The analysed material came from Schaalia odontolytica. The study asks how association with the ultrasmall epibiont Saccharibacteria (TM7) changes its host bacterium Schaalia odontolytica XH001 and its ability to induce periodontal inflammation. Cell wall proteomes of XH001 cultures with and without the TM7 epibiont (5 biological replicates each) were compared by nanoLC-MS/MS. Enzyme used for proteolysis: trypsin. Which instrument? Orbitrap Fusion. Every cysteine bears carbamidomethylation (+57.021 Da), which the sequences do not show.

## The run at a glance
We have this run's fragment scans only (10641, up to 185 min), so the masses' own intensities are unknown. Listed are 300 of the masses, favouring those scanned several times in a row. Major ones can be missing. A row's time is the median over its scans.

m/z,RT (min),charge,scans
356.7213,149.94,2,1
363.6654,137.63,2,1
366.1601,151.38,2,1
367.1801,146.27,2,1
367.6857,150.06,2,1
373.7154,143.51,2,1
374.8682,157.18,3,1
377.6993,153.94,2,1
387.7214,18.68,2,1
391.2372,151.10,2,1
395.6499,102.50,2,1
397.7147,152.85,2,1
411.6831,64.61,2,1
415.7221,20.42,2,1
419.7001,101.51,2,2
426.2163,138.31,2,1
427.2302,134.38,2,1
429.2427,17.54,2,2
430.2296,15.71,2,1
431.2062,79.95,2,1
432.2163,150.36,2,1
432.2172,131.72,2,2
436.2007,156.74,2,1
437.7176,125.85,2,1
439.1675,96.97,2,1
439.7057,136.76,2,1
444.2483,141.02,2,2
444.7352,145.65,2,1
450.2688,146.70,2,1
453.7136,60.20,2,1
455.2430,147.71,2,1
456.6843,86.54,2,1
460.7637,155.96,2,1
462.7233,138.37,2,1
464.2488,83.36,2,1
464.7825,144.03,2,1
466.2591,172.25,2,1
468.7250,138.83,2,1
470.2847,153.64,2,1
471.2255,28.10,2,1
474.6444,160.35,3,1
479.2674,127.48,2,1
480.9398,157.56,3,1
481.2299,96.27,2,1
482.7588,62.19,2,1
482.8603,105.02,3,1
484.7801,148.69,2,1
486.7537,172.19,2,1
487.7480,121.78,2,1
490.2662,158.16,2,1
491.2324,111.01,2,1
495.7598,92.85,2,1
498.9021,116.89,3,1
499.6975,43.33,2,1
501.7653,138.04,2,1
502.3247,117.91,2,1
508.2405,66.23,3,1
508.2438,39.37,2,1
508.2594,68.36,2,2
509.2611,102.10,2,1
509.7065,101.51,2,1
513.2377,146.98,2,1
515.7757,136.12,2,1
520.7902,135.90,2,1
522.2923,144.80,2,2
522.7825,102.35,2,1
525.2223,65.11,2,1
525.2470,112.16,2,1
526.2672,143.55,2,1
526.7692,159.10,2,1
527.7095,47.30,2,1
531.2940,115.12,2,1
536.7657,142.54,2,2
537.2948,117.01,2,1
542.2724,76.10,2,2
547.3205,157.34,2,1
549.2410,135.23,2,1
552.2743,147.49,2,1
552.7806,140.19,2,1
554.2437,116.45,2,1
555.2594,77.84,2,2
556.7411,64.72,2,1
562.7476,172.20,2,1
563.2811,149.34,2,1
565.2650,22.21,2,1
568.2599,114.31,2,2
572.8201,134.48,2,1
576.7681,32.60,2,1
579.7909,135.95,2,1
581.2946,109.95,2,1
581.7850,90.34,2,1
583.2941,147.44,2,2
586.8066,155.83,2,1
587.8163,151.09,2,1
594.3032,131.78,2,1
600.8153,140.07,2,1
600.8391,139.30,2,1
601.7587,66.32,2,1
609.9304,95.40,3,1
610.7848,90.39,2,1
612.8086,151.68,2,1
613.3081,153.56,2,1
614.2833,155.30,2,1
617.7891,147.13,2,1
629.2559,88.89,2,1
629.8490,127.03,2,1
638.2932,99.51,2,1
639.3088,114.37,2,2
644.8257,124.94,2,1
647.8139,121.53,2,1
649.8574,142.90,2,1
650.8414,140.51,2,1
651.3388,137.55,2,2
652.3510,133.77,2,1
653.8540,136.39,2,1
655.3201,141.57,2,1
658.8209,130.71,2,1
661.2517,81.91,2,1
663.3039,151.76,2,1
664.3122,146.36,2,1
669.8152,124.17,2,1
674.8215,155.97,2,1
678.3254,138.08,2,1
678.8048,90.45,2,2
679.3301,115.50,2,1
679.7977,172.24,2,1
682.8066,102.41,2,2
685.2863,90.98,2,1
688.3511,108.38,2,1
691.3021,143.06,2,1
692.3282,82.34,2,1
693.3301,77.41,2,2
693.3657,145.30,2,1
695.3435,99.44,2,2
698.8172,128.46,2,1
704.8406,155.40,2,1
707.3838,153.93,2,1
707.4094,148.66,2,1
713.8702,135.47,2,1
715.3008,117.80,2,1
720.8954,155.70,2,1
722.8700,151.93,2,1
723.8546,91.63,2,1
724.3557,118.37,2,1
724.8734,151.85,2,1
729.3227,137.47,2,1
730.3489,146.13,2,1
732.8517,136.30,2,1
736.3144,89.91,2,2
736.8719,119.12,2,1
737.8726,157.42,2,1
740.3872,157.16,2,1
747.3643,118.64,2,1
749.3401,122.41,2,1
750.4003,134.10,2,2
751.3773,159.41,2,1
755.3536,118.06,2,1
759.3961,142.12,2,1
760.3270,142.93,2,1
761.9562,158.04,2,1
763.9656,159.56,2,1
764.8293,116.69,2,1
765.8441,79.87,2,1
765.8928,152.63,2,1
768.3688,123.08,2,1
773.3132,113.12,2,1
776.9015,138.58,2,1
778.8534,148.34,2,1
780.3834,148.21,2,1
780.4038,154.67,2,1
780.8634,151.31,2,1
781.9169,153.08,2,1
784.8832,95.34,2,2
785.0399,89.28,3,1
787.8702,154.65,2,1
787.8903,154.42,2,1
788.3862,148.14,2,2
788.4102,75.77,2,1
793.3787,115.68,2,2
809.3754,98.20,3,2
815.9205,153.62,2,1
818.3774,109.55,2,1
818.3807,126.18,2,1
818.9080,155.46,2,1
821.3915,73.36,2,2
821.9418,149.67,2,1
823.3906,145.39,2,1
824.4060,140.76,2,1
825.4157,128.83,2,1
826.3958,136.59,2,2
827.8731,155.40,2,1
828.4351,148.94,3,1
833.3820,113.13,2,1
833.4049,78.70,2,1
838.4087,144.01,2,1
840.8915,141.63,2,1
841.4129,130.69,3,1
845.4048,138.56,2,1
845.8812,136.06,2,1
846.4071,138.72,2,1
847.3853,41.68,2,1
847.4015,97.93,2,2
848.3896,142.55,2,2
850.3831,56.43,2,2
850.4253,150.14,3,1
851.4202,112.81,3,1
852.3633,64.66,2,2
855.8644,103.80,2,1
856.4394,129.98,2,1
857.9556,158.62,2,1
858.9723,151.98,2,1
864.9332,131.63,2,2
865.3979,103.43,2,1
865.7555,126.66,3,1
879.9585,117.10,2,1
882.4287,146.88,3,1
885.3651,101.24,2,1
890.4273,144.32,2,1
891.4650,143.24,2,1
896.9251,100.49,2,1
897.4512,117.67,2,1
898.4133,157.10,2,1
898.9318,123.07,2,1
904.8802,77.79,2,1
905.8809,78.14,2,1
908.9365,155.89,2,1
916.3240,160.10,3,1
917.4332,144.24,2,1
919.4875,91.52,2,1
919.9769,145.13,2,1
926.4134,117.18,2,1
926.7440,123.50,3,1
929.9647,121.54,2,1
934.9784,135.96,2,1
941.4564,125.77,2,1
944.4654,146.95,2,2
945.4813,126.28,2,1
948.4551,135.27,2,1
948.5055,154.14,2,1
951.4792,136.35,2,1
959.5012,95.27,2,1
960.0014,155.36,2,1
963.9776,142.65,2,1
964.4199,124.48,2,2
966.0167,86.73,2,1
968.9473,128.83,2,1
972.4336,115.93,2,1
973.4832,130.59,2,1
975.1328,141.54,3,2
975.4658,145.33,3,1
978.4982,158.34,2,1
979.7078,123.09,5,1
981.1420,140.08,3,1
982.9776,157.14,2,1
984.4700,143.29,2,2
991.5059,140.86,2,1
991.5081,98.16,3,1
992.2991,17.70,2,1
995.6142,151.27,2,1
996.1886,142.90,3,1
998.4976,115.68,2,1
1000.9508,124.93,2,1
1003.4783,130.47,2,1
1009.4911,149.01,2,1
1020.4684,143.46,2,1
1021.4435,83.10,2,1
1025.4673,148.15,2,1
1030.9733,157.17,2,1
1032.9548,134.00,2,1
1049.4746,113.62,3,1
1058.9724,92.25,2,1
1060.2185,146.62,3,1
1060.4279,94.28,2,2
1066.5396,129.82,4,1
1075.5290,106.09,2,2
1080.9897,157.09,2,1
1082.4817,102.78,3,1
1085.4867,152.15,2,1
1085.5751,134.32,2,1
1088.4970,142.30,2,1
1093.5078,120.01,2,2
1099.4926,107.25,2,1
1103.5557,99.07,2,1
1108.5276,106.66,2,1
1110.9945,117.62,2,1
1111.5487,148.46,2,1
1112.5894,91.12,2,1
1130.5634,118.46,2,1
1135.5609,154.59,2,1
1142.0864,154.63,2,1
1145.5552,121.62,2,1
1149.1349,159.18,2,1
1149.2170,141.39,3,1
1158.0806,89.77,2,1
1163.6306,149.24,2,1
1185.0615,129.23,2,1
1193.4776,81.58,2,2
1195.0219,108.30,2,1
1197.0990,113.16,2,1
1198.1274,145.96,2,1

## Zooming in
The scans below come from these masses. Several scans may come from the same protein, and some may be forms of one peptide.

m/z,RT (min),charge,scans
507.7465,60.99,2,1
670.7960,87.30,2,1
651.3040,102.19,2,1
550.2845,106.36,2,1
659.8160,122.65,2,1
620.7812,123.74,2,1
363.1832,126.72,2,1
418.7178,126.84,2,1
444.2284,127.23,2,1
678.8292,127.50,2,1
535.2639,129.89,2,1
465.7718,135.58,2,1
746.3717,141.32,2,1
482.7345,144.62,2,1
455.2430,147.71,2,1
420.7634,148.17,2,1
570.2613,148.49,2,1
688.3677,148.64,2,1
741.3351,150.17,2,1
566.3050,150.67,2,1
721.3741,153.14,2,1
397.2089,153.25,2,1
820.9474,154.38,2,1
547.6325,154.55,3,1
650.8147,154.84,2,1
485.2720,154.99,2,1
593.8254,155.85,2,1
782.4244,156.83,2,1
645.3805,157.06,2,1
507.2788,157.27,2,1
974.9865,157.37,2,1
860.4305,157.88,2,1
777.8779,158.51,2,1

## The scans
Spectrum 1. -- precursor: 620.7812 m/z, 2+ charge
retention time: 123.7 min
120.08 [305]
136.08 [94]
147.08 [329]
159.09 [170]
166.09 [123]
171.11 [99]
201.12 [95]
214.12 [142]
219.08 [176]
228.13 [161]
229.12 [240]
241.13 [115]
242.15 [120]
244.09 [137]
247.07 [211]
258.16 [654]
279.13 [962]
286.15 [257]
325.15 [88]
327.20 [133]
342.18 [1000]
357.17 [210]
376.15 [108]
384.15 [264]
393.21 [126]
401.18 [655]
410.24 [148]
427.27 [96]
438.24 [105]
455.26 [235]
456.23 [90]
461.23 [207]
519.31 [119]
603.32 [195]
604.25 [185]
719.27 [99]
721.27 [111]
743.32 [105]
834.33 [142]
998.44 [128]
Interpretation: STGIADECFIGA, tentative
From: Glutamine synthetase (glnA, A0A857A924), if the peptide is right
Fragment assignments: 147.08 y2 | 834.33 b8 | 242.15 y3-H2O

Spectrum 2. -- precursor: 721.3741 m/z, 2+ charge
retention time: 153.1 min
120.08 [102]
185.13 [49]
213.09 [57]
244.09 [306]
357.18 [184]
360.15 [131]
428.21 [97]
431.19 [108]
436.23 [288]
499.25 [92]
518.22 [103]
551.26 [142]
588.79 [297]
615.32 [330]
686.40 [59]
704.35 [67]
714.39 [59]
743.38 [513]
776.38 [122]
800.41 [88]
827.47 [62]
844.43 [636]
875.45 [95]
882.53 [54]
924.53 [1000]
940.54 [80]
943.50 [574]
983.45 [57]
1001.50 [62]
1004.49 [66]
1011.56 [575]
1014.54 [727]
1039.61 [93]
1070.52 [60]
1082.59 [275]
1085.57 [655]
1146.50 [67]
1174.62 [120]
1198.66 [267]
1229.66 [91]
Interpretation: DQLAAVTPGEWVR, confident
From: Preprotein translocase subunit YajC (FOC40_05665, A0A857A663)
Fragment assignments: 743.38 y6 | 844.43 y7 | 943.50 y8 | 1014.54 y9 | 1085.57 y10 | 1198.66 y11 | 244.09 b2 | 357.18 b3 | 428.21 b4 | 499.25 b5 | 185.13 LA internal

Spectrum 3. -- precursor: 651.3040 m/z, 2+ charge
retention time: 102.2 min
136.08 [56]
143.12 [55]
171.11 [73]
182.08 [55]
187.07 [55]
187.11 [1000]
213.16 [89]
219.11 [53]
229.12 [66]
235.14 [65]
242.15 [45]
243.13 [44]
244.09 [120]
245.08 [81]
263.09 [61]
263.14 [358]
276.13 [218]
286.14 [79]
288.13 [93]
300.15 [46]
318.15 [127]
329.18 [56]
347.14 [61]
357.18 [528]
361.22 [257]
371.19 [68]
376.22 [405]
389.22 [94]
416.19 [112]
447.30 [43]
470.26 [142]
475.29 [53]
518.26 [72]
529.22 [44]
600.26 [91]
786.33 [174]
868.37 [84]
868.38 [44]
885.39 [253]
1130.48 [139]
Interpretation: DAVNEAGEVVMPA, confident
From: DNA-directed RNA polymerase subunit beta' (rpoC, A0A0V8RY84)
Fragment assignments: 187.11 y2 | 318.15 y3 | 187.07 b2 | 286.14 b3 | 529.22 b5 | 600.26 b6 | 786.33 b8 | 885.39 b9 | 868.37 b9-NH3 | 357.18 AGEV internal

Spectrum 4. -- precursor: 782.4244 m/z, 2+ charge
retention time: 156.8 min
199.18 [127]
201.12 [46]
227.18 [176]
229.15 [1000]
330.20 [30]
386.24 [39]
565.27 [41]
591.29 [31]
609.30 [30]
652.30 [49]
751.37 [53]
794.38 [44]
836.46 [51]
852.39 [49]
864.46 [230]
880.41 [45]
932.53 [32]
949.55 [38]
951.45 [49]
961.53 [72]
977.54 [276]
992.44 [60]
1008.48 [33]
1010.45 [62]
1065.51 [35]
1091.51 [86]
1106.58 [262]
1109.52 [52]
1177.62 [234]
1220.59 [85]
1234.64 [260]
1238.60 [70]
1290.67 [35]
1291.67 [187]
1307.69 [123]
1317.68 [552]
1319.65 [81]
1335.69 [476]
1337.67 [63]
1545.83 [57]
Interpretation: LLVSEGQHIEAGTPL, confident
From: DNA-directed RNA polymerase subunit beta' (rpoC, A0A0V8RY84)
Fragment assignments: 229.15 y2 | 330.20 y3 | 1238.60 y12 | 1337.67 y13 | 227.18 b2 | 864.46 b8 | 977.54 b9 | 1106.58 b10 | 1177.62 b11 | 1234.64 b12 | 1335.69 b13 | 1220.59 y12-H2O | 1319.65 y13-H2O | 1317.68 b13-H2O | 199.18 a2 | 836.46 a8 | 949.55 a9 | 1307.69 a13

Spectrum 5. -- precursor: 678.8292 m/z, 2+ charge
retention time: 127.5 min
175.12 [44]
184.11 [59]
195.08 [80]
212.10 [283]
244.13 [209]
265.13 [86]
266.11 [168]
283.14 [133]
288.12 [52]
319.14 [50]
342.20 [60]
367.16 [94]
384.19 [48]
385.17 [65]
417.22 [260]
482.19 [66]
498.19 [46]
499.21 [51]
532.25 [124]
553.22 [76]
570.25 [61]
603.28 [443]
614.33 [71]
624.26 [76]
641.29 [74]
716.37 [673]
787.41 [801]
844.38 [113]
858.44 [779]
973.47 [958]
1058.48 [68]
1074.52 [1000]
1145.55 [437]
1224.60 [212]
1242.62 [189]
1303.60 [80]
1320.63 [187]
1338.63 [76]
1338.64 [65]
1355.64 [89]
Interpretation: NPATDAAIADQNR, confident
From: Fructose-6-phosphate aldolase (CYJ22_02370, A0A2I1I1I3)
Fragment assignments: 175.12 y1 | 417.22 y3 | 532.25 y4 | 603.28 y5 | 716.37 y6 | 787.41 y7 | 858.44 y8 | 973.47 y9 | 1074.52 y10 | 1145.55 y11 | 212.10 b2 | 283.14 b3 | 384.19 b4 | 499.21 b5 | 570.25 b6 | 641.29 b7 | 1224.60 y12-H2O | 195.08 b2-NH3 | 265.13 b3-H2O | 266.11 b3-NH3 | 367.16 b4-NH3 | 482.19 b5-NH3 | 553.22 b6-NH3 | 624.26 b7-NH3 | 184.11 a2 | 288.12 ATD internal | 385.17 PATD internal

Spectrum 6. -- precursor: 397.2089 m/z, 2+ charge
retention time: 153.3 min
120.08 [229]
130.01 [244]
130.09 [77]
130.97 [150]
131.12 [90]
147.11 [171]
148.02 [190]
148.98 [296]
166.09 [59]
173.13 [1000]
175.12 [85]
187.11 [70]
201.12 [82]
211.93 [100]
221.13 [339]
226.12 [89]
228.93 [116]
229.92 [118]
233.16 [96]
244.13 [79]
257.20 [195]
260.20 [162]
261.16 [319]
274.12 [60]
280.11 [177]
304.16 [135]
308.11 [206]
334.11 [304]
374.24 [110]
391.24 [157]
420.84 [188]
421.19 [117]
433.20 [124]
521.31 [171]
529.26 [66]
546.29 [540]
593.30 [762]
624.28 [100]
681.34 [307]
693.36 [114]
Interpretation: SISDMLK, fairly confident
From: DNA-directed RNA polymerase subunit beta' (rpoC, A0A0V8RY84)
Fragment assignments: 147.11 y1 | 260.20 y2 | 391.24 y3 | 593.30 y5 | 201.12 b2 | 130.09 y1-NH3 | 173.13 a2 | 334.11 SDM internal

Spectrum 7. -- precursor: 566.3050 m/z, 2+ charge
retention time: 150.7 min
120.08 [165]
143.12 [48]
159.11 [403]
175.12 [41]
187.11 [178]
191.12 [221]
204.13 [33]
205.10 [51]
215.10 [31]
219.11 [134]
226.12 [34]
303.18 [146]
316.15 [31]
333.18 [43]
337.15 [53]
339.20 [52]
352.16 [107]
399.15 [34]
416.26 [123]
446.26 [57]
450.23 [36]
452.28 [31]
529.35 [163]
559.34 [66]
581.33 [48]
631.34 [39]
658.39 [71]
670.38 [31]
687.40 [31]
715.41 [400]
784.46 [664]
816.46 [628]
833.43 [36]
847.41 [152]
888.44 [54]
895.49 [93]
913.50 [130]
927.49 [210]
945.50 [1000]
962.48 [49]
Interpretation: AFEPQLIEGK, confident
From: DNA-directed RNA polymerase subunit beta' (rpoC, A0A0V8RY84)
Fragment assignments: 204.13 y2 | 333.18 y3 | 446.26 y4 | 559.34 y5 | 687.40 y6 | 784.46 y7 | 913.50 y8 | 219.11 b2 | 187.11 y2-NH3 | 316.15 y3-NH3 | 670.38 y6-NH3 | 895.49 y8-H2O | 191.12 a2 | 339.20 PQL internal | 452.28 PQLI internal | 581.33 PQLIE internal | 120.08 immonium F

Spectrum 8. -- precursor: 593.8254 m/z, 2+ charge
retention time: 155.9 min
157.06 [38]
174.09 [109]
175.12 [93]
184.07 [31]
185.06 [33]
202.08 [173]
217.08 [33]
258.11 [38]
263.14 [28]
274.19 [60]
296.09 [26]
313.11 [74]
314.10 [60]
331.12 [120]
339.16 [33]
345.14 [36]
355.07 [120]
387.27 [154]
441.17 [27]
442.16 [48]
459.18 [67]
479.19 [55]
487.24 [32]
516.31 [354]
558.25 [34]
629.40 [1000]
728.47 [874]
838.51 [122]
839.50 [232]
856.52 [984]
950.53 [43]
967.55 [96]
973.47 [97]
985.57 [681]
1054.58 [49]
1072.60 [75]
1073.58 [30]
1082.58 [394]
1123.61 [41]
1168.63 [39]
Interpretation: NSEQVLELVR, confident
From: Fructose-6-phosphate aldolase (CYJ22_02370, A0A2I1I1I3)
Fragment assignments: 175.12 y1 | 274.19 y2 | 387.27 y3 | 516.31 y4 | 629.40 y5 | 728.47 y6 | 856.52 y7 | 985.57 y8 | 1072.60 y9 | 202.08 b2 | 331.12 b3 | 459.18 b4 | 558.25 b5 | 838.51 y7-H2O | 839.50 y7-NH3 | 967.55 y8-H2O | 1054.58 y9-H2O | 184.07 b2-H2O | 185.06 b2-NH3 | 313.11 b3-H2O | 314.10 b3-NH3 | 441.17 b4-H2O | 442.16 b4-NH3 | 174.09 a2 | 217.08 SE internal | 258.11 EQ internal | 345.14 SEQ internal

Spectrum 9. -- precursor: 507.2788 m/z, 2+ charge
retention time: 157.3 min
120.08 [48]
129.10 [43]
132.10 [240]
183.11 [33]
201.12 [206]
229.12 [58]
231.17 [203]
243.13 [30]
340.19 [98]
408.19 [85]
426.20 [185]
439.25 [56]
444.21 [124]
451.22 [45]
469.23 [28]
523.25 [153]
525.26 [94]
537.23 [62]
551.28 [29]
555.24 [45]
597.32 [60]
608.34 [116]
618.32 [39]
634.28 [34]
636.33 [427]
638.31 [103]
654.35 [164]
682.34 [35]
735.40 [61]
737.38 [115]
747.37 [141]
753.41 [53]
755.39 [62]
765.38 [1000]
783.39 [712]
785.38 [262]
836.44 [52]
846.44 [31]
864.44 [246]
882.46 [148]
Interpretation: EGKEPLEVL, confident
From: Fructose-6-phosphate aldolase (CYJ22_02370, A0A2I1I1I3)
Fragment assignments: 132.10 y1 | 231.17 y2 | 444.21 b4 | 654.35 b6 | 783.39 b7 | 882.46 b8 | 426.20 b4-H2O | 523.25 b5-H2O | 636.33 b6-H2O | 765.38 b7-H2O | 864.44 b8-H2O | 755.39 a7 | 201.12 EV-CO internal | 229.12 EV internal | 243.13 LE internal | 340.19 EPL internal | 439.25 PLEV internal

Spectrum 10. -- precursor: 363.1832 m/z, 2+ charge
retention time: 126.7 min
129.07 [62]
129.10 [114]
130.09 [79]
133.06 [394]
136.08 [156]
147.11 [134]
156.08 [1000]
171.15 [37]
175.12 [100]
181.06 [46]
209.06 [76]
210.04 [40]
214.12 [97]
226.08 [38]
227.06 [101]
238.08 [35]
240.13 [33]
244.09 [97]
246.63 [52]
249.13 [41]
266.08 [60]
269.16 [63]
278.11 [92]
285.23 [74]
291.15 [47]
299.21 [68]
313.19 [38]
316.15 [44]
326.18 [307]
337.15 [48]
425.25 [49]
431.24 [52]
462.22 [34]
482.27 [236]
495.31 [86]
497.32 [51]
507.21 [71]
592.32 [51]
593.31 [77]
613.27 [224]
Interpretation: DQGVGIH, confident
From: DNA-directed RNA polymerase subunit beta' (rpoC, A0A0V8RY84)
Fragment assignments: 156.08 y1 | 269.16 y2 | 326.18 y3 | 425.25 y4 | 482.27 y5 | 244.09 b2 | 226.08 b2-H2O | 227.06 b2-NH3 | 214.12 GVG internal

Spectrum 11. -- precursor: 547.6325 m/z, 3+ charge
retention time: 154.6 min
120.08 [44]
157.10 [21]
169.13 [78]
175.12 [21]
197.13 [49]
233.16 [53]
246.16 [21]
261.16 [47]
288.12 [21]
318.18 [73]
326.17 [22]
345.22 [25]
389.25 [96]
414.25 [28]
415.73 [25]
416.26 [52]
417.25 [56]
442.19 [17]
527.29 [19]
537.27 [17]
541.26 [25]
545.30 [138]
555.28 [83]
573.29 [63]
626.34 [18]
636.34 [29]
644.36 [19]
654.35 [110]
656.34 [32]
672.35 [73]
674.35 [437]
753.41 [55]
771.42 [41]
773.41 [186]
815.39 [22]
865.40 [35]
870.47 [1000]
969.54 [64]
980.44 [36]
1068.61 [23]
Interpretation: ATGETIVVPVEEAVAR, confident
From: Proline--tRNA ligase (proS, A0A0V8RT36)
Fragment assignments: 175.12 y1 | 246.16 y2 | 345.22 y3 | 416.26 y4 | 545.30 y5 | 674.35 y6 | 773.41 y7 | 870.47 y8 | 969.54 y9 | 1068.61 y10 | 573.29 b6 | 672.35 b7 | 771.42 b8 | 656.34 y6-H2O | 442.19 b5-H2O | 555.28 b6-H2O | 654.35 b7-H2O | 753.41 b8-H2O | 644.36 a7 | 169.13 VP-CO internal | 197.13 VP internal | 288.12 TGE internal | 326.17 PVE internal

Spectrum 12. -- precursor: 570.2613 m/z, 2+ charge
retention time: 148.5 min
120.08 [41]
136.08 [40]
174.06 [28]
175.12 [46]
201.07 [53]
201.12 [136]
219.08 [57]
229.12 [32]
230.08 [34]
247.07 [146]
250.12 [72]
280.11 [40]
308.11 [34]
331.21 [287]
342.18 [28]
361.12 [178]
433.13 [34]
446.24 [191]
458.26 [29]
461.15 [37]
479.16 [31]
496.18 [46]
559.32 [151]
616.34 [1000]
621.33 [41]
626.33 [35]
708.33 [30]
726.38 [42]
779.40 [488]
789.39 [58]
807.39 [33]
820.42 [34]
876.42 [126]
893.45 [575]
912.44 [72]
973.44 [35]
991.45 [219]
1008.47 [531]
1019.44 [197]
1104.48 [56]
Interpretation: MDNYGIDGVR, confident
From: Fructose-6-phosphate aldolase (CYJ22_02370, A0A2I1I1I3)
Fragment assignments: 175.12 y1 | 331.21 y3 | 446.24 y4 | 559.32 y5 | 616.34 y6 | 779.40 y7 | 893.45 y8 | 1008.47 y9 | 247.07 b2 | 361.12 b3 | 876.42 y8-NH3 | 991.45 y9-NH3 | 219.08 a2 | 201.12 ID-CO internal | 229.12 ID internal | 230.08 DN internal | 136.08 immonium Y

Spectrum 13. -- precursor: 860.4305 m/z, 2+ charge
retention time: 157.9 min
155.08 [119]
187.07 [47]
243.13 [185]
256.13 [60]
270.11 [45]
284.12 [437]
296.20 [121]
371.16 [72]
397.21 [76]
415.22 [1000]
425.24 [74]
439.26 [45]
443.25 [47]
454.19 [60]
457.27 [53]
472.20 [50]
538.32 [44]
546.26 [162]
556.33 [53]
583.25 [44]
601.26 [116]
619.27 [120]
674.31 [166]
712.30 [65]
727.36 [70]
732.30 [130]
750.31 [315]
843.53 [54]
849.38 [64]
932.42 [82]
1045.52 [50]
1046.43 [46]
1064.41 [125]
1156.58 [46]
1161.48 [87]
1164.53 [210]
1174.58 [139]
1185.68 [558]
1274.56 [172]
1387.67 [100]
Interpretation: VTILEPGDTTFMPGEL, tentative
From: DNA-directed RNA polymerase subunit beta' (rpoC, A0A0V8RY84), if the peptide is right
Fragment assignments: 415.22 y4 | 546.26 y5 | 1164.53 y11 | 556.33 b5 | 243.13 y2-H2O | 397.21 y4-H2O | 296.20 b3-H2O | 538.32 b5-H2O | 1156.58 b11-H2O | 270.11 PGD internal | 284.12 EPG internal | 371.16 PGDT internal | 457.27 TILE internal | 472.20 PGDTT internal | 619.27 PGDTTF internal

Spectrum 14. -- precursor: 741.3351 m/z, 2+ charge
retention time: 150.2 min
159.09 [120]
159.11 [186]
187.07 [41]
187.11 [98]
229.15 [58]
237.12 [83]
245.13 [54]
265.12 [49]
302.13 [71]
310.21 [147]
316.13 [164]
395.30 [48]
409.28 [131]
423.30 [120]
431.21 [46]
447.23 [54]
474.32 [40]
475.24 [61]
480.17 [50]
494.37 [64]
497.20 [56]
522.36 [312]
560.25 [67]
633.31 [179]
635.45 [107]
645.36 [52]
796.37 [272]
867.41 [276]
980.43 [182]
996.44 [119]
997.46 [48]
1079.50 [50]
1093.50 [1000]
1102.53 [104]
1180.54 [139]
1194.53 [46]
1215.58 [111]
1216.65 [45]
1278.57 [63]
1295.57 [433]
Interpretation: SVDSPEAYWNTGR, confident
From: Glutamine synthetase (glnA, A0A857A924)
Fragment assignments: 447.23 y4 | 633.31 y5 | 796.37 y6 | 867.41 y7 | 1093.50 y9 | 1180.54 y10 | 1295.57 y11 | 187.11 b2 | 302.13 b3 | 159.11 a2 | 159.09 immonium W

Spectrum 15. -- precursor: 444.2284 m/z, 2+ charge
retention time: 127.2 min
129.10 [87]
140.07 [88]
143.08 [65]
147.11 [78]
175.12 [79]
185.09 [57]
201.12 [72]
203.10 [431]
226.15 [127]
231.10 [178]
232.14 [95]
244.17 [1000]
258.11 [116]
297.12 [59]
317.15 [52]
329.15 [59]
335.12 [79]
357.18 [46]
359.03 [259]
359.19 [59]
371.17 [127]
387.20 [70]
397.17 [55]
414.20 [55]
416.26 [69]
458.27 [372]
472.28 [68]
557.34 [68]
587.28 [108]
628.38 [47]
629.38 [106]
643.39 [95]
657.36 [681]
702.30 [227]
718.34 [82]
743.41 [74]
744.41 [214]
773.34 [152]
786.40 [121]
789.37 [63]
Interpretation: TEGQLDPK, confident
From: DNA-directed RNA polymerase subunit beta' (rpoC, A0A0V8RY84)
Fragment assignments: 147.11 y1 | 244.17 y2 | 359.19 y3 | 472.28 y4 | 657.36 y6 | 786.40 y7 | 231.10 b2 | 129.10 y1-H2O | 226.15 y2-H2O | 203.10 a2 | 357.18 QLD internal | 414.20 GQLD internal

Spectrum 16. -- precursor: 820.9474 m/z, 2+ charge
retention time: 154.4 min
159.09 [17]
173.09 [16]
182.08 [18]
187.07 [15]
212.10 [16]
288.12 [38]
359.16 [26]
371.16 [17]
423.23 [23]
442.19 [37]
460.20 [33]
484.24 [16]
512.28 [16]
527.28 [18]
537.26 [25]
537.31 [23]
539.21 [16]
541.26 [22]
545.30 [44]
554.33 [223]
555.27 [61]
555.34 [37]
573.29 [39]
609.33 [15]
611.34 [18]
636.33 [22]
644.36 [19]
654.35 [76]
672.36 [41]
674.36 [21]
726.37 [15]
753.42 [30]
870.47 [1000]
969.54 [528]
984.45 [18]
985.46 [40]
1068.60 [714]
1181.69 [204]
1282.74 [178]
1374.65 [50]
The same neutral mass as scan 11, at another charge and at about the same time. The peaks in common include scan 11's b6, b7, y8, y9 and y10.
Interpretation: ATGETIVVPVEEAVAR, confident
From: Proline--tRNA ligase (proS, A0A0V8RT36)
Fragment assignments: 870.47 y8 | 969.54 y9 | 1068.60 y10 | 1181.69 y11 | 1282.74 y12 | 173.09 b2 | 359.16 b4 | 460.20 b5 | 573.29 b6 | 672.36 b7 | 212.10 b3-H2O | 442.19 b5-H2O | 555.27 b6-H2O | 654.35 b7-H2O | 753.42 b8-H2O | 644.36 a7 | 187.07 GE internal | 288.12 TGE internal

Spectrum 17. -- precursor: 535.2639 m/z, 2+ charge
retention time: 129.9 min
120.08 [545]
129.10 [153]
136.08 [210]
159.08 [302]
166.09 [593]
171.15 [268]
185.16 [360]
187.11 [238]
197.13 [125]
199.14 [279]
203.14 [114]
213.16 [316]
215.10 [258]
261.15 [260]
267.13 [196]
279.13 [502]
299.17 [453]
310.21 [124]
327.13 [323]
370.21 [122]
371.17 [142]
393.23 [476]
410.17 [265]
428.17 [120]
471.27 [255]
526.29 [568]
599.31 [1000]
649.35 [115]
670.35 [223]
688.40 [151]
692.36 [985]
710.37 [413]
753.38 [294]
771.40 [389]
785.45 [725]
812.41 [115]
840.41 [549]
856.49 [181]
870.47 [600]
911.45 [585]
Interpretation: SAASFQETTK, leaning
From: DNA-directed RNA polymerase subunit beta' (rpoC, A0A0V8RY84), if the peptide is right
Fragment assignments: 753.38 y6 | 840.41 y7 | 911.45 y8 | 159.08 b2 | 129.10 y1-H2O | 120.08 immonium F

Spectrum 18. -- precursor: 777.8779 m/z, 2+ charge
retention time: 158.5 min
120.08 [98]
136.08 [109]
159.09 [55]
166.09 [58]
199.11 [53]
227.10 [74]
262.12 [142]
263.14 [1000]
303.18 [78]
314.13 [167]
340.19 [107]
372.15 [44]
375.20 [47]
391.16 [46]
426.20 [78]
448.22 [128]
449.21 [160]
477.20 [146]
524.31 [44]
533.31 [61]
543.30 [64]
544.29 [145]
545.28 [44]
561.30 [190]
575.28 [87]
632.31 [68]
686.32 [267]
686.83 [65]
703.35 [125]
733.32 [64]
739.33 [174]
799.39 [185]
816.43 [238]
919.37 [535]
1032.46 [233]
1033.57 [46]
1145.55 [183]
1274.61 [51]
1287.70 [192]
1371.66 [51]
Interpretation: AIFNEQLPTDYPF, confident
From: DNA-directed RNA polymerase subunit beta' (rpoC, A0A0V8RY84)
Fragment assignments: 166.09 y1 | 263.14 y2 | 426.20 y3 | 739.33 y6 | 575.28 b5 | 703.35 b6 | 816.43 b7 | 686.32 b6-NH3 | 799.39 b7-NH3 | 1274.61 b11-H2O | 1371.66 b12-H2O | 199.11 PT internal | 262.12 FN internal | 314.13 PTD internal | 372.15 NEQ internal | 375.20 IFN internal | 391.16 FNE internal | 477.20 PTDY internal | 120.08 immonium F | 136.08 immonium Y

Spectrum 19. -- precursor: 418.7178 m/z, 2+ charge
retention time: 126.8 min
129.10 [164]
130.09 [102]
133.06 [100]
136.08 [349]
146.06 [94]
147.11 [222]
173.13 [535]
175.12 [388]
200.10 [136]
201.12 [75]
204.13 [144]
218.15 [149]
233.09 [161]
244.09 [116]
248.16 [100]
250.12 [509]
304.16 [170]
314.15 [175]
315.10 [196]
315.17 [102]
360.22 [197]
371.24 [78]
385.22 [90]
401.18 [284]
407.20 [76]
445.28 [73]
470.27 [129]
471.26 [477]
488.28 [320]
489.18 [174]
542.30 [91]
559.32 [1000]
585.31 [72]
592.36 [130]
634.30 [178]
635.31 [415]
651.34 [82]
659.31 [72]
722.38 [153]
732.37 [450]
Interpretation: NYAQNVK, confident
From: DNA-directed RNA polymerase subunit beta' (rpoC, A0A0V8RY84)
Fragment assignments: 147.11 y1 | 360.22 y3 | 488.28 y4 | 559.32 y5 | 722.38 y6 | 129.10 y1-H2O | 130.09 y1-NH3 | 470.27 y4-H2O | 471.26 y4-NH3 | 542.30 y5-NH3 | 250.12 a2 | 200.10 AQ internal | 314.15 AQN internal | 136.08 immonium Y

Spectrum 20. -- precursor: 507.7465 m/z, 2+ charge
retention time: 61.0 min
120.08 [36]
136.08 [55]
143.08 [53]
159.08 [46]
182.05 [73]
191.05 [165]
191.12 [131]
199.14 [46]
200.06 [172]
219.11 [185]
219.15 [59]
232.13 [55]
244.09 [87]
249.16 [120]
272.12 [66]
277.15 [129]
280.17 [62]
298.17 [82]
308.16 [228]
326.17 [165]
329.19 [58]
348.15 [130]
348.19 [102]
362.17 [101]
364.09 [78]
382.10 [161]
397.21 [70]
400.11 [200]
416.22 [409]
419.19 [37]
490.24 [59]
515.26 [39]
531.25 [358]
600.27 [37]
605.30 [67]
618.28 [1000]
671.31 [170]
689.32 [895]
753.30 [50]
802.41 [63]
Interpretation: [Gln->pyro-Glu]-QTIASDSGPR, confident
From: DNA-directed RNA polymerase subunit beta' (rpoC, A0A0V8RY84)
Fragment assignments: 329.19 y3 | 416.22 y4 | 531.25 y5 | 618.28 y6 | 689.32 y7 | 802.41 y8 | 326.17 b3 | 397.21 b4 | 600.27 y6-H2O | 671.31 y7-H2O | 308.16 b3-H2O | 298.17 a3 | 159.08 AS internal

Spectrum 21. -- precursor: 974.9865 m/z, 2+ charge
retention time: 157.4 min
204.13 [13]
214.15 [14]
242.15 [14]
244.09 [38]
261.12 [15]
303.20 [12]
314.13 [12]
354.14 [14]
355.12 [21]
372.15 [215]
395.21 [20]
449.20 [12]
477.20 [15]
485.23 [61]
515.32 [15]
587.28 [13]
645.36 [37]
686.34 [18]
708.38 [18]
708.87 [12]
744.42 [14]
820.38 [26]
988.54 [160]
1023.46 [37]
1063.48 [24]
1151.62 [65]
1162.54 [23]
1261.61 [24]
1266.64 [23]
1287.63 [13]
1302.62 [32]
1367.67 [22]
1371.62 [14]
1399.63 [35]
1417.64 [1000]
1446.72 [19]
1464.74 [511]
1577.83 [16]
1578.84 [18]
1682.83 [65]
Interpretation: NEQLPTDYPFVNEVVGK, confident
From: DNA-directed RNA polymerase subunit beta' (rpoC, A0A0V8RY84)
Fragment assignments: 204.13 y2 | 303.20 y3 | 645.36 y6 | 744.42 y7 | 988.54 y9 | 1151.62 y10 | 1266.64 y11 | 1367.67 y12 | 1464.74 y13 | 1577.83 y14 | 244.09 b2 | 372.15 b3 | 485.23 b4 | 1446.72 y13-H2O | 354.14 b3-H2O | 355.12 b3-NH3 | 214.15 QL-CO internal | 242.15 QL internal | 314.13 PTD internal | 477.20 PTDY internal | 587.28 PFVNE internal

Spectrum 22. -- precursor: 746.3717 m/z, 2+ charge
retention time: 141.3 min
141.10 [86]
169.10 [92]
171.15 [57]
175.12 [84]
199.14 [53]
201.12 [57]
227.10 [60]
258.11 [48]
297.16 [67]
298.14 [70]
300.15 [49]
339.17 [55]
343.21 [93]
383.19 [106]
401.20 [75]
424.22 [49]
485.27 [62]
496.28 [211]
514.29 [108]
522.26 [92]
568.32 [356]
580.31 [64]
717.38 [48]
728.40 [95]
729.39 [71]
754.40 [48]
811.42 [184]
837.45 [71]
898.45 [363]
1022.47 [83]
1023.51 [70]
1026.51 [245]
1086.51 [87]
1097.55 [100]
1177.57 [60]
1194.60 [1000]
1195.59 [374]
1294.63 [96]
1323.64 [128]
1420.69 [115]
Interpretation: APEPAQSGWPQPAR, confident
From: DNA-directed DNA polymerase (APY09_01945, A0A0V8RYM1)
Fragment assignments: 175.12 y1 | 343.21 y3 | 568.32 y5 | 754.40 y6 | 811.42 y7 | 898.45 y8 | 1026.51 y9 | 1097.55 y10 | 1194.60 y11 | 1323.64 y12 | 1420.69 y13 | 169.10 b2 | 298.14 b3 | 1177.57 y11-NH3 | 141.10 a2 | 227.10 PE internal | 297.16 PAQ internal

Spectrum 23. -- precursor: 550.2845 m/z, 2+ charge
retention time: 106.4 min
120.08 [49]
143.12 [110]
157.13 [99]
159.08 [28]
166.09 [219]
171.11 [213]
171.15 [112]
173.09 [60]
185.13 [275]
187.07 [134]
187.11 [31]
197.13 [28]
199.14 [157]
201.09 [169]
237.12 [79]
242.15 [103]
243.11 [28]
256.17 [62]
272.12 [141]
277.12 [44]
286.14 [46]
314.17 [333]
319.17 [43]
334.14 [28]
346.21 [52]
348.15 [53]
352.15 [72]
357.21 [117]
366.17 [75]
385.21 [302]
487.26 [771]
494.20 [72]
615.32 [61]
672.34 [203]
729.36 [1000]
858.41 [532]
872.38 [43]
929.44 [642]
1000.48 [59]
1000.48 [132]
Interpretation: VAAEGGQPASGR, fairly confident
From: DNA-directed RNA polymerase subunit beta' (rpoC, A0A0V8RY84)
Fragment assignments: 319.17 y3 | 487.26 y5 | 615.32 y6 | 672.34 y7 | 729.36 y8 | 858.41 y9 | 929.44 y10 | 1000.48 y11 | 171.11 b2 | 242.15 b3 | 143.12 a2 | 159.08 AS internal | 173.09 AE-CO internal | 187.07 EG internal | 201.09 AE internal | 243.11 GGQ internal | 272.12 AAE internal

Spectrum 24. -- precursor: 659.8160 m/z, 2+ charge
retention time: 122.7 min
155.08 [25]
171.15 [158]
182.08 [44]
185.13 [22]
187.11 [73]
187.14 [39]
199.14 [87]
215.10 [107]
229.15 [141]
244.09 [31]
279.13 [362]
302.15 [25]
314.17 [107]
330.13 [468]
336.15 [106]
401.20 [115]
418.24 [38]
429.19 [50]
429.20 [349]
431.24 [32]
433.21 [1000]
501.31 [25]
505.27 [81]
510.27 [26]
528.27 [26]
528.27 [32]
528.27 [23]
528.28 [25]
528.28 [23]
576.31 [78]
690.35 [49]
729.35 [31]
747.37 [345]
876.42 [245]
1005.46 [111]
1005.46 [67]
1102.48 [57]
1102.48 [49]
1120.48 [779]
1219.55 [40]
Interpretation: VVDEEGNASGSVR, confident
From: Proline--tRNA ligase (proS, A0A0V8RT36)
Fragment assignments: 418.24 y4 | 505.27 y5 | 576.31 y6 | 690.35 y7 | 747.37 y8 | 876.42 y9 | 1005.46 y10 | 1120.48 y11 | 1219.55 y12 | 199.14 b2 | 314.17 b3 | 1102.48 y11-H2O | 171.15 a2

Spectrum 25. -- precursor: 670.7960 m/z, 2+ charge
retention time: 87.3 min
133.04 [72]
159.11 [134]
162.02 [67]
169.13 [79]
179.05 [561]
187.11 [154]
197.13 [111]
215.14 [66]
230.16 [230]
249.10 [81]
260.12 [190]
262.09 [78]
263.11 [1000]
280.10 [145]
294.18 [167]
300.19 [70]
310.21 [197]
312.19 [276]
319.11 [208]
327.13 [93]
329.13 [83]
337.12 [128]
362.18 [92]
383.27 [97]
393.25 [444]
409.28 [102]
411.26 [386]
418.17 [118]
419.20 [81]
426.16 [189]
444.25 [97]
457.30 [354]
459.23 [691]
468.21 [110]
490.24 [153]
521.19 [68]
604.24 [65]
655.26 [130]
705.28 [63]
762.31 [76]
Interpretation: SVLTCESQVGTC, fairly confident
From: DNA-directed RNA polymerase subunit beta' (rpoC, A0A0V8RY84)
Fragment assignments: 179.05 y1 | 280.10 y2 | 337.12 y3 | 187.11 b2 | 300.19 b3 | 262.09 y2-H2O | 319.11 y3-H2O | 418.17 y4-H2O | 762.31 y7-H2O | 159.11 a2 | 133.04 immonium C(cam)

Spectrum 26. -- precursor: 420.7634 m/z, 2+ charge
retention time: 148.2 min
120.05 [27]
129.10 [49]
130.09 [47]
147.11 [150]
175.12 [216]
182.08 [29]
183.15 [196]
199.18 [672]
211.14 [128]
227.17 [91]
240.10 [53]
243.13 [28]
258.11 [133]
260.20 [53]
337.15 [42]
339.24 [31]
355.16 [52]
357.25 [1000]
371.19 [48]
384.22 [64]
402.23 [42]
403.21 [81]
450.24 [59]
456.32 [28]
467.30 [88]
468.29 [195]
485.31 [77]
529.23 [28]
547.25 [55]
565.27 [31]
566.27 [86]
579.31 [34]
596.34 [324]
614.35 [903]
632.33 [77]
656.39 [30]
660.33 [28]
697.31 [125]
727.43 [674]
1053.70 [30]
Interpretation: LIEQPIK, confident
From: DNA-directed RNA polymerase subunit beta' (rpoC, A0A0V8RY84)
Fragment assignments: 147.11 y1 | 260.20 y2 | 357.25 y3 | 485.31 y4 | 614.35 y5 | 727.43 y6 | 227.17 b2 | 129.10 y1-H2O | 130.09 y1-NH3 | 339.24 y3-H2O | 467.30 y4-H2O | 596.34 y5-H2O | 199.18 a2 | 183.15 PI-CO internal | 211.14 PI internal | 240.10 EQ-H2O internal | 243.13 IE internal | 258.11 EQ internal | 337.15 EQP-H2O internal | 355.16 EQP internal | 371.19 IEQ internal

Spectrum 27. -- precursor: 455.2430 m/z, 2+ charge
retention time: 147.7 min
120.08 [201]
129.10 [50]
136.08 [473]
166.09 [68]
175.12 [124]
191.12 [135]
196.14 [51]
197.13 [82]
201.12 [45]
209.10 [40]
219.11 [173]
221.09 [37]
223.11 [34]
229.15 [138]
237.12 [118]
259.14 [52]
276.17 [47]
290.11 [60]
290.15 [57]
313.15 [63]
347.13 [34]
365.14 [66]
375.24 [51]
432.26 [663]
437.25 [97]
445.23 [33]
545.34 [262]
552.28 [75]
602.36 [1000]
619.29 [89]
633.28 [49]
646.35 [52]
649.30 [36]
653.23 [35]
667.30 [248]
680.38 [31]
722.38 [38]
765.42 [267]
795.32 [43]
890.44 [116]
Interpretation: GSYGIGVTR, confident
From: Proline--tRNA ligase (proS, A0A0V8RT36)
Fragment assignments: 175.12 y1 | 276.17 y2 | 375.24 y3 | 432.26 y4 | 545.34 y5 | 602.36 y6 | 765.42 y7 | 365.14 b4 | 259.14 y2-NH3 | 290.11 b3-H2O | 347.13 b4-H2O | 201.12 VT internal | 221.09 YG internal | 136.08 immonium Y

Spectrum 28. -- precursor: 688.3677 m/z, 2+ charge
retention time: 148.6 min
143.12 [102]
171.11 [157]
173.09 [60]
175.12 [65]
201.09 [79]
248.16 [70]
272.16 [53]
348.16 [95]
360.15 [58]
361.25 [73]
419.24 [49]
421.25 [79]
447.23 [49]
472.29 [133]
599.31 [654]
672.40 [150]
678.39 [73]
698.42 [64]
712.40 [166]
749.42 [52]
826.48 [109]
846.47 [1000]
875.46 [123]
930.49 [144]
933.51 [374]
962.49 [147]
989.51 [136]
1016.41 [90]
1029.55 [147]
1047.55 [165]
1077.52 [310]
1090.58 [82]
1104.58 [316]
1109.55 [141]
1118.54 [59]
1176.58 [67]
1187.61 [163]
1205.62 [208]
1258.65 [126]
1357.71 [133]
Interpretation: VATGNSPASMVLTK, confident
From: DNA-directed RNA polymerase subunit beta' (rpoC, A0A0V8RY84)
Fragment assignments: 248.16 y2 | 361.25 y3 | 678.39 y6 | 749.42 y7 | 846.47 y8 | 933.51 y9 | 1047.55 y10 | 1104.58 y11 | 1205.62 y12 | 171.11 b2 | 272.16 b3 | 1029.55 y10-H2O | 1187.61 y12-H2O | 1258.65 y13-H2O | 143.12 a2 | 173.09 AT internal | 360.15 TGNS internal

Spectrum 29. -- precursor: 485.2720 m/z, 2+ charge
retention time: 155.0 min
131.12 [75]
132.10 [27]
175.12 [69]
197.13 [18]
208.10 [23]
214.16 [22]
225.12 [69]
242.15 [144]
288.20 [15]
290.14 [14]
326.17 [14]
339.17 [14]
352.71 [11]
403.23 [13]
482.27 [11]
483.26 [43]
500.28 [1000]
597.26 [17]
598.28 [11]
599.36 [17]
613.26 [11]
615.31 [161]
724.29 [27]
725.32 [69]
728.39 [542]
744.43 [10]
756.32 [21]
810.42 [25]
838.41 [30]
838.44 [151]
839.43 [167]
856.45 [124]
Interpretation: IQLDPLDR, confident
From: dCTP deaminase, dUMP-forming (dcd, A0A6N2RM84)
Fragment assignments: 175.12 y1 | 290.14 y2 | 403.23 y3 | 500.28 y4 | 615.31 y5 | 728.39 y6 | 856.45 y7 | 242.15 b2 | 482.27 y4-H2O | 483.26 y4-NH3 | 598.28 y5-NH3 | 838.44 y7-H2O | 839.43 y7-NH3 | 225.12 b2-NH3 | 214.16 a2 | 326.17 LDP internal

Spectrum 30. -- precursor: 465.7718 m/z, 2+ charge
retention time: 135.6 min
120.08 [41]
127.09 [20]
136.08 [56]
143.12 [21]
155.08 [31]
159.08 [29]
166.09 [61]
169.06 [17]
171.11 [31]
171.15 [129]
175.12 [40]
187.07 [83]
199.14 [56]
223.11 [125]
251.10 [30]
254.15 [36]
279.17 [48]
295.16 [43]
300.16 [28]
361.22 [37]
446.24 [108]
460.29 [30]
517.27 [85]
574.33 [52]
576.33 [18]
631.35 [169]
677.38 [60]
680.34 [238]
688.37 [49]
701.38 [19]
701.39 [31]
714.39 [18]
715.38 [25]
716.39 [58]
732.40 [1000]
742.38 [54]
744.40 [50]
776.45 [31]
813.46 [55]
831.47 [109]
Interpretation: VVTGNVSVR, confident
From: DUF2505 family protein (FOC40_04490, A0A857A885)
Fragment assignments: 175.12 y1 | 361.22 y3 | 460.29 y4 | 574.33 y5 | 631.35 y6 | 732.40 y7 | 831.47 y8 | 199.14 b2 | 714.39 y7-H2O | 715.38 y7-NH3 | 813.46 y8-H2O | 171.15 a2 | 159.08 TG internal

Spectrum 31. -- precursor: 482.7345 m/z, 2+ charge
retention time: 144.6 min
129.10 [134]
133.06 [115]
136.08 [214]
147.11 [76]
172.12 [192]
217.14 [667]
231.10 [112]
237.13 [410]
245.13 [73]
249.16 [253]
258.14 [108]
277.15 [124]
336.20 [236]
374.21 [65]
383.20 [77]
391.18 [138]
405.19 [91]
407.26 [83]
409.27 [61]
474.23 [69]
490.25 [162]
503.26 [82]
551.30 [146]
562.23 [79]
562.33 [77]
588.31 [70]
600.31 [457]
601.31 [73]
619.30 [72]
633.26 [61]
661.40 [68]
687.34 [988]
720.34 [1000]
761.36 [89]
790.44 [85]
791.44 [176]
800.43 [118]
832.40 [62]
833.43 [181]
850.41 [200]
Interpretation: MITEVDEK, confident
From: DNA-directed RNA polymerase subunit beta' (rpoC, A0A0V8RY84)
Fragment assignments: 147.11 y1 | 391.18 y3 | 490.25 y4 | 619.30 y5 | 720.34 y6 | 833.43 y7 | 245.13 b2 | 129.10 y1-H2O | 258.14 y2-H2O | 217.14 a2 | 474.23 precursor-NH3++

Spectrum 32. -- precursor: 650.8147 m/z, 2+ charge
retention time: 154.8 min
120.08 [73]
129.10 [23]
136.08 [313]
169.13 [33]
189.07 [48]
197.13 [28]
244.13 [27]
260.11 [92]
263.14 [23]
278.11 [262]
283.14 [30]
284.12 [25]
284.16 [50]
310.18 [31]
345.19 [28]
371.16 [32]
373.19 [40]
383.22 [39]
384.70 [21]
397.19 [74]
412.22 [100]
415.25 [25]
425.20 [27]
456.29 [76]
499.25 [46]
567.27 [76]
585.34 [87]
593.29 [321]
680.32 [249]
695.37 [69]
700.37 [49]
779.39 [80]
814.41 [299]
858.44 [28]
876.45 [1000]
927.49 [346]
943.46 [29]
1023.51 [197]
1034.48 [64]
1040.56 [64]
Interpretation: GGYFPVSPADKY, confident
From: Glutamine synthetase (glnA, A0A857A924)
Fragment assignments: 310.18 y2 | 593.29 y5 | 680.32 y6 | 779.39 y7 | 876.45 y8 | 1023.51 y9 | 278.11 b3 | 858.44 y8-H2O | 169.13 PV-CO internal | 197.13 PV internal | 244.13 DK internal | 284.12 PAD internal | 284.16 PVS internal | 371.16 SPAD internal | 412.22 PADK internal | 567.27 PVSPAD internal | 120.08 immonium F | 136.08 immonium Y

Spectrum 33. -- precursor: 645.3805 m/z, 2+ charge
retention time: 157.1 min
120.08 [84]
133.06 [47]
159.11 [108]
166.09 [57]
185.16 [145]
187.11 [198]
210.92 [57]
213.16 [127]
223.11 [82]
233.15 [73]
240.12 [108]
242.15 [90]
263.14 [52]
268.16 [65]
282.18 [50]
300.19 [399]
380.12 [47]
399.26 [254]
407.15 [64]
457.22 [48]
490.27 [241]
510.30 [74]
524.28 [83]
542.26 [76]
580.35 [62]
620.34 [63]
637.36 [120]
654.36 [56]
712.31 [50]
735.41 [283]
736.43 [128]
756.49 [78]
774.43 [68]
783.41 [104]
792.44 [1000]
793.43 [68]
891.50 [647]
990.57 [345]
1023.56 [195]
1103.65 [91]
Interpretation: SVIVVGPQLQLH, confident
From: DNA-directed RNA polymerase subunit beta' (rpoC, A0A0V8RY84)
Fragment assignments: 510.30 y4 | 735.41 y6 | 792.44 y7 | 891.50 y8 | 990.57 y9 | 1103.65 y10 | 187.11 b2 | 300.19 b3 | 399.26 b4 | 282.18 b3-H2O | 159.11 a2 | 185.16 VI-CO internal | 213.16 VI internal | 242.15 QL internal

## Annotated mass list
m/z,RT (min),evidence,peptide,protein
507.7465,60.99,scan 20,[Gln->pyro-Glu]-QTIASDSGPR,rpoC
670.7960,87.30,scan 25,SVLTCESQVGTC,rpoC
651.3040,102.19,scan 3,DAVNEAGEVVMPA,rpoC
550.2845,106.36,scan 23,VAAEGGQPASGR,rpoC
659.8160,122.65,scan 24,VVDEEGNASGSVR,proS
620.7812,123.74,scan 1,STGIADECFIGA (uncertain),"glnA, if the peptide is right"
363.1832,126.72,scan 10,DQGVGIH,rpoC
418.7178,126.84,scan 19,NYAQNVK,rpoC
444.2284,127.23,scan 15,TEGQLDPK,rpoC
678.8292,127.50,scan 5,NPATDAAIADQNR,Fructose-6-phosphate aldolase (A0A2I1I1I3)
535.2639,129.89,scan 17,SAASFQETTK (uncertain),"rpoC, if the peptide is right"
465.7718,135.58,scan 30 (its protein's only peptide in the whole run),VVTGNVSVR,DUF2505 family protein (A0A857A885) (rests on one peptide)
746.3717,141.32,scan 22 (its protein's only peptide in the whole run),APEPAQSGWPQPAR,DNA-directed DNA polymerase (A0A0V8RYM1) (rests on one peptide)
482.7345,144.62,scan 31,MITEVDEK,rpoC
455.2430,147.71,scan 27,GSYGIGVTR,proS
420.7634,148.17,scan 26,LIEQPIK,rpoC
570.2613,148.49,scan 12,MDNYGIDGVR,Fructose-6-phosphate aldolase (A0A2I1I1I3)
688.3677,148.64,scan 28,VATGNSPASMVLTK,rpoC
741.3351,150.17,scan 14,SVDSPEAYWNTGR,glnA
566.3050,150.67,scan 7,AFEPQLIEGK,rpoC
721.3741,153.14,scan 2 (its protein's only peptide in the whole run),DQLAAVTPGEWVR,Preprotein translocase subunit YajC (A0A857A663) (rests on one peptide)
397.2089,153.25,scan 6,SISDMLK,rpoC
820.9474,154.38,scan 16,ATGETIVVPVEEAVAR,proS
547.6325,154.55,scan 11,ATGETIVVPVEEAVAR,proS
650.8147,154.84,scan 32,GGYFPVSPADKY,glnA
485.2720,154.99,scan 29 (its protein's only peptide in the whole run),IQLDPLDR,dcd (rests on one peptide)
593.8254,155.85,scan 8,NSEQVLELVR,Fructose-6-phosphate aldolase (A0A2I1I1I3)
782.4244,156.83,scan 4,LLVSEGQHIEAGTPL,rpoC
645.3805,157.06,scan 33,SVIVVGPQLQLH,rpoC
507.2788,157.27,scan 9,EGKEPLEVL,Fructose-6-phosphate aldolase (A0A2I1I1I3)
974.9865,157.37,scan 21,NEQLPTDYPFVNEVVGK,rpoC
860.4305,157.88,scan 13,VTILEPGDTTFMPGEL (uncertain),"rpoC, if the peptide is right"
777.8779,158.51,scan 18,AIFNEQLPTDYPF,rpoC

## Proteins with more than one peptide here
- Scans 3, 4, 6, 7, 10, 15, 18, 19, 20, 21, 23, 25, 26, 28, 31 and 33: 16 peptides of DNA-directed RNA polymerase subunit beta' (rpoC, A0A0V8RY84). These scans cover residues 135-142, 279-288, 303-316, 401-407, 428-439, 464-470, 511-520, 673-692, 833-839, 930-942, 966-977, 1090-1112, 1137-1143 and 1186-1197 of its 1306 residues. Scans 13 and 17 may belong here too.
- Scans 5, 8, 9 and 12: 4 peptides of Fructose-6-phosphate aldolase (CYJ22_02370, A0A2I1I1I3). These scans cover residues 35-43, 136-145, 170-179 and 198-210 of its 229 residues.
- Scans 11, 16, 24 and 27: 3 peptides of Proline--tRNA ligase (proS, A0A0V8RT36). These scans cover residues 361-373, 469-477 and 575-590 of its 602 residues.
- Scans 14 and 32: 2 peptides of Glutamine synthetase (glnA, A0A857A924). These scans cover residues 153-165 and 180-191 of its 474 residues. Scan 1 may belong here too.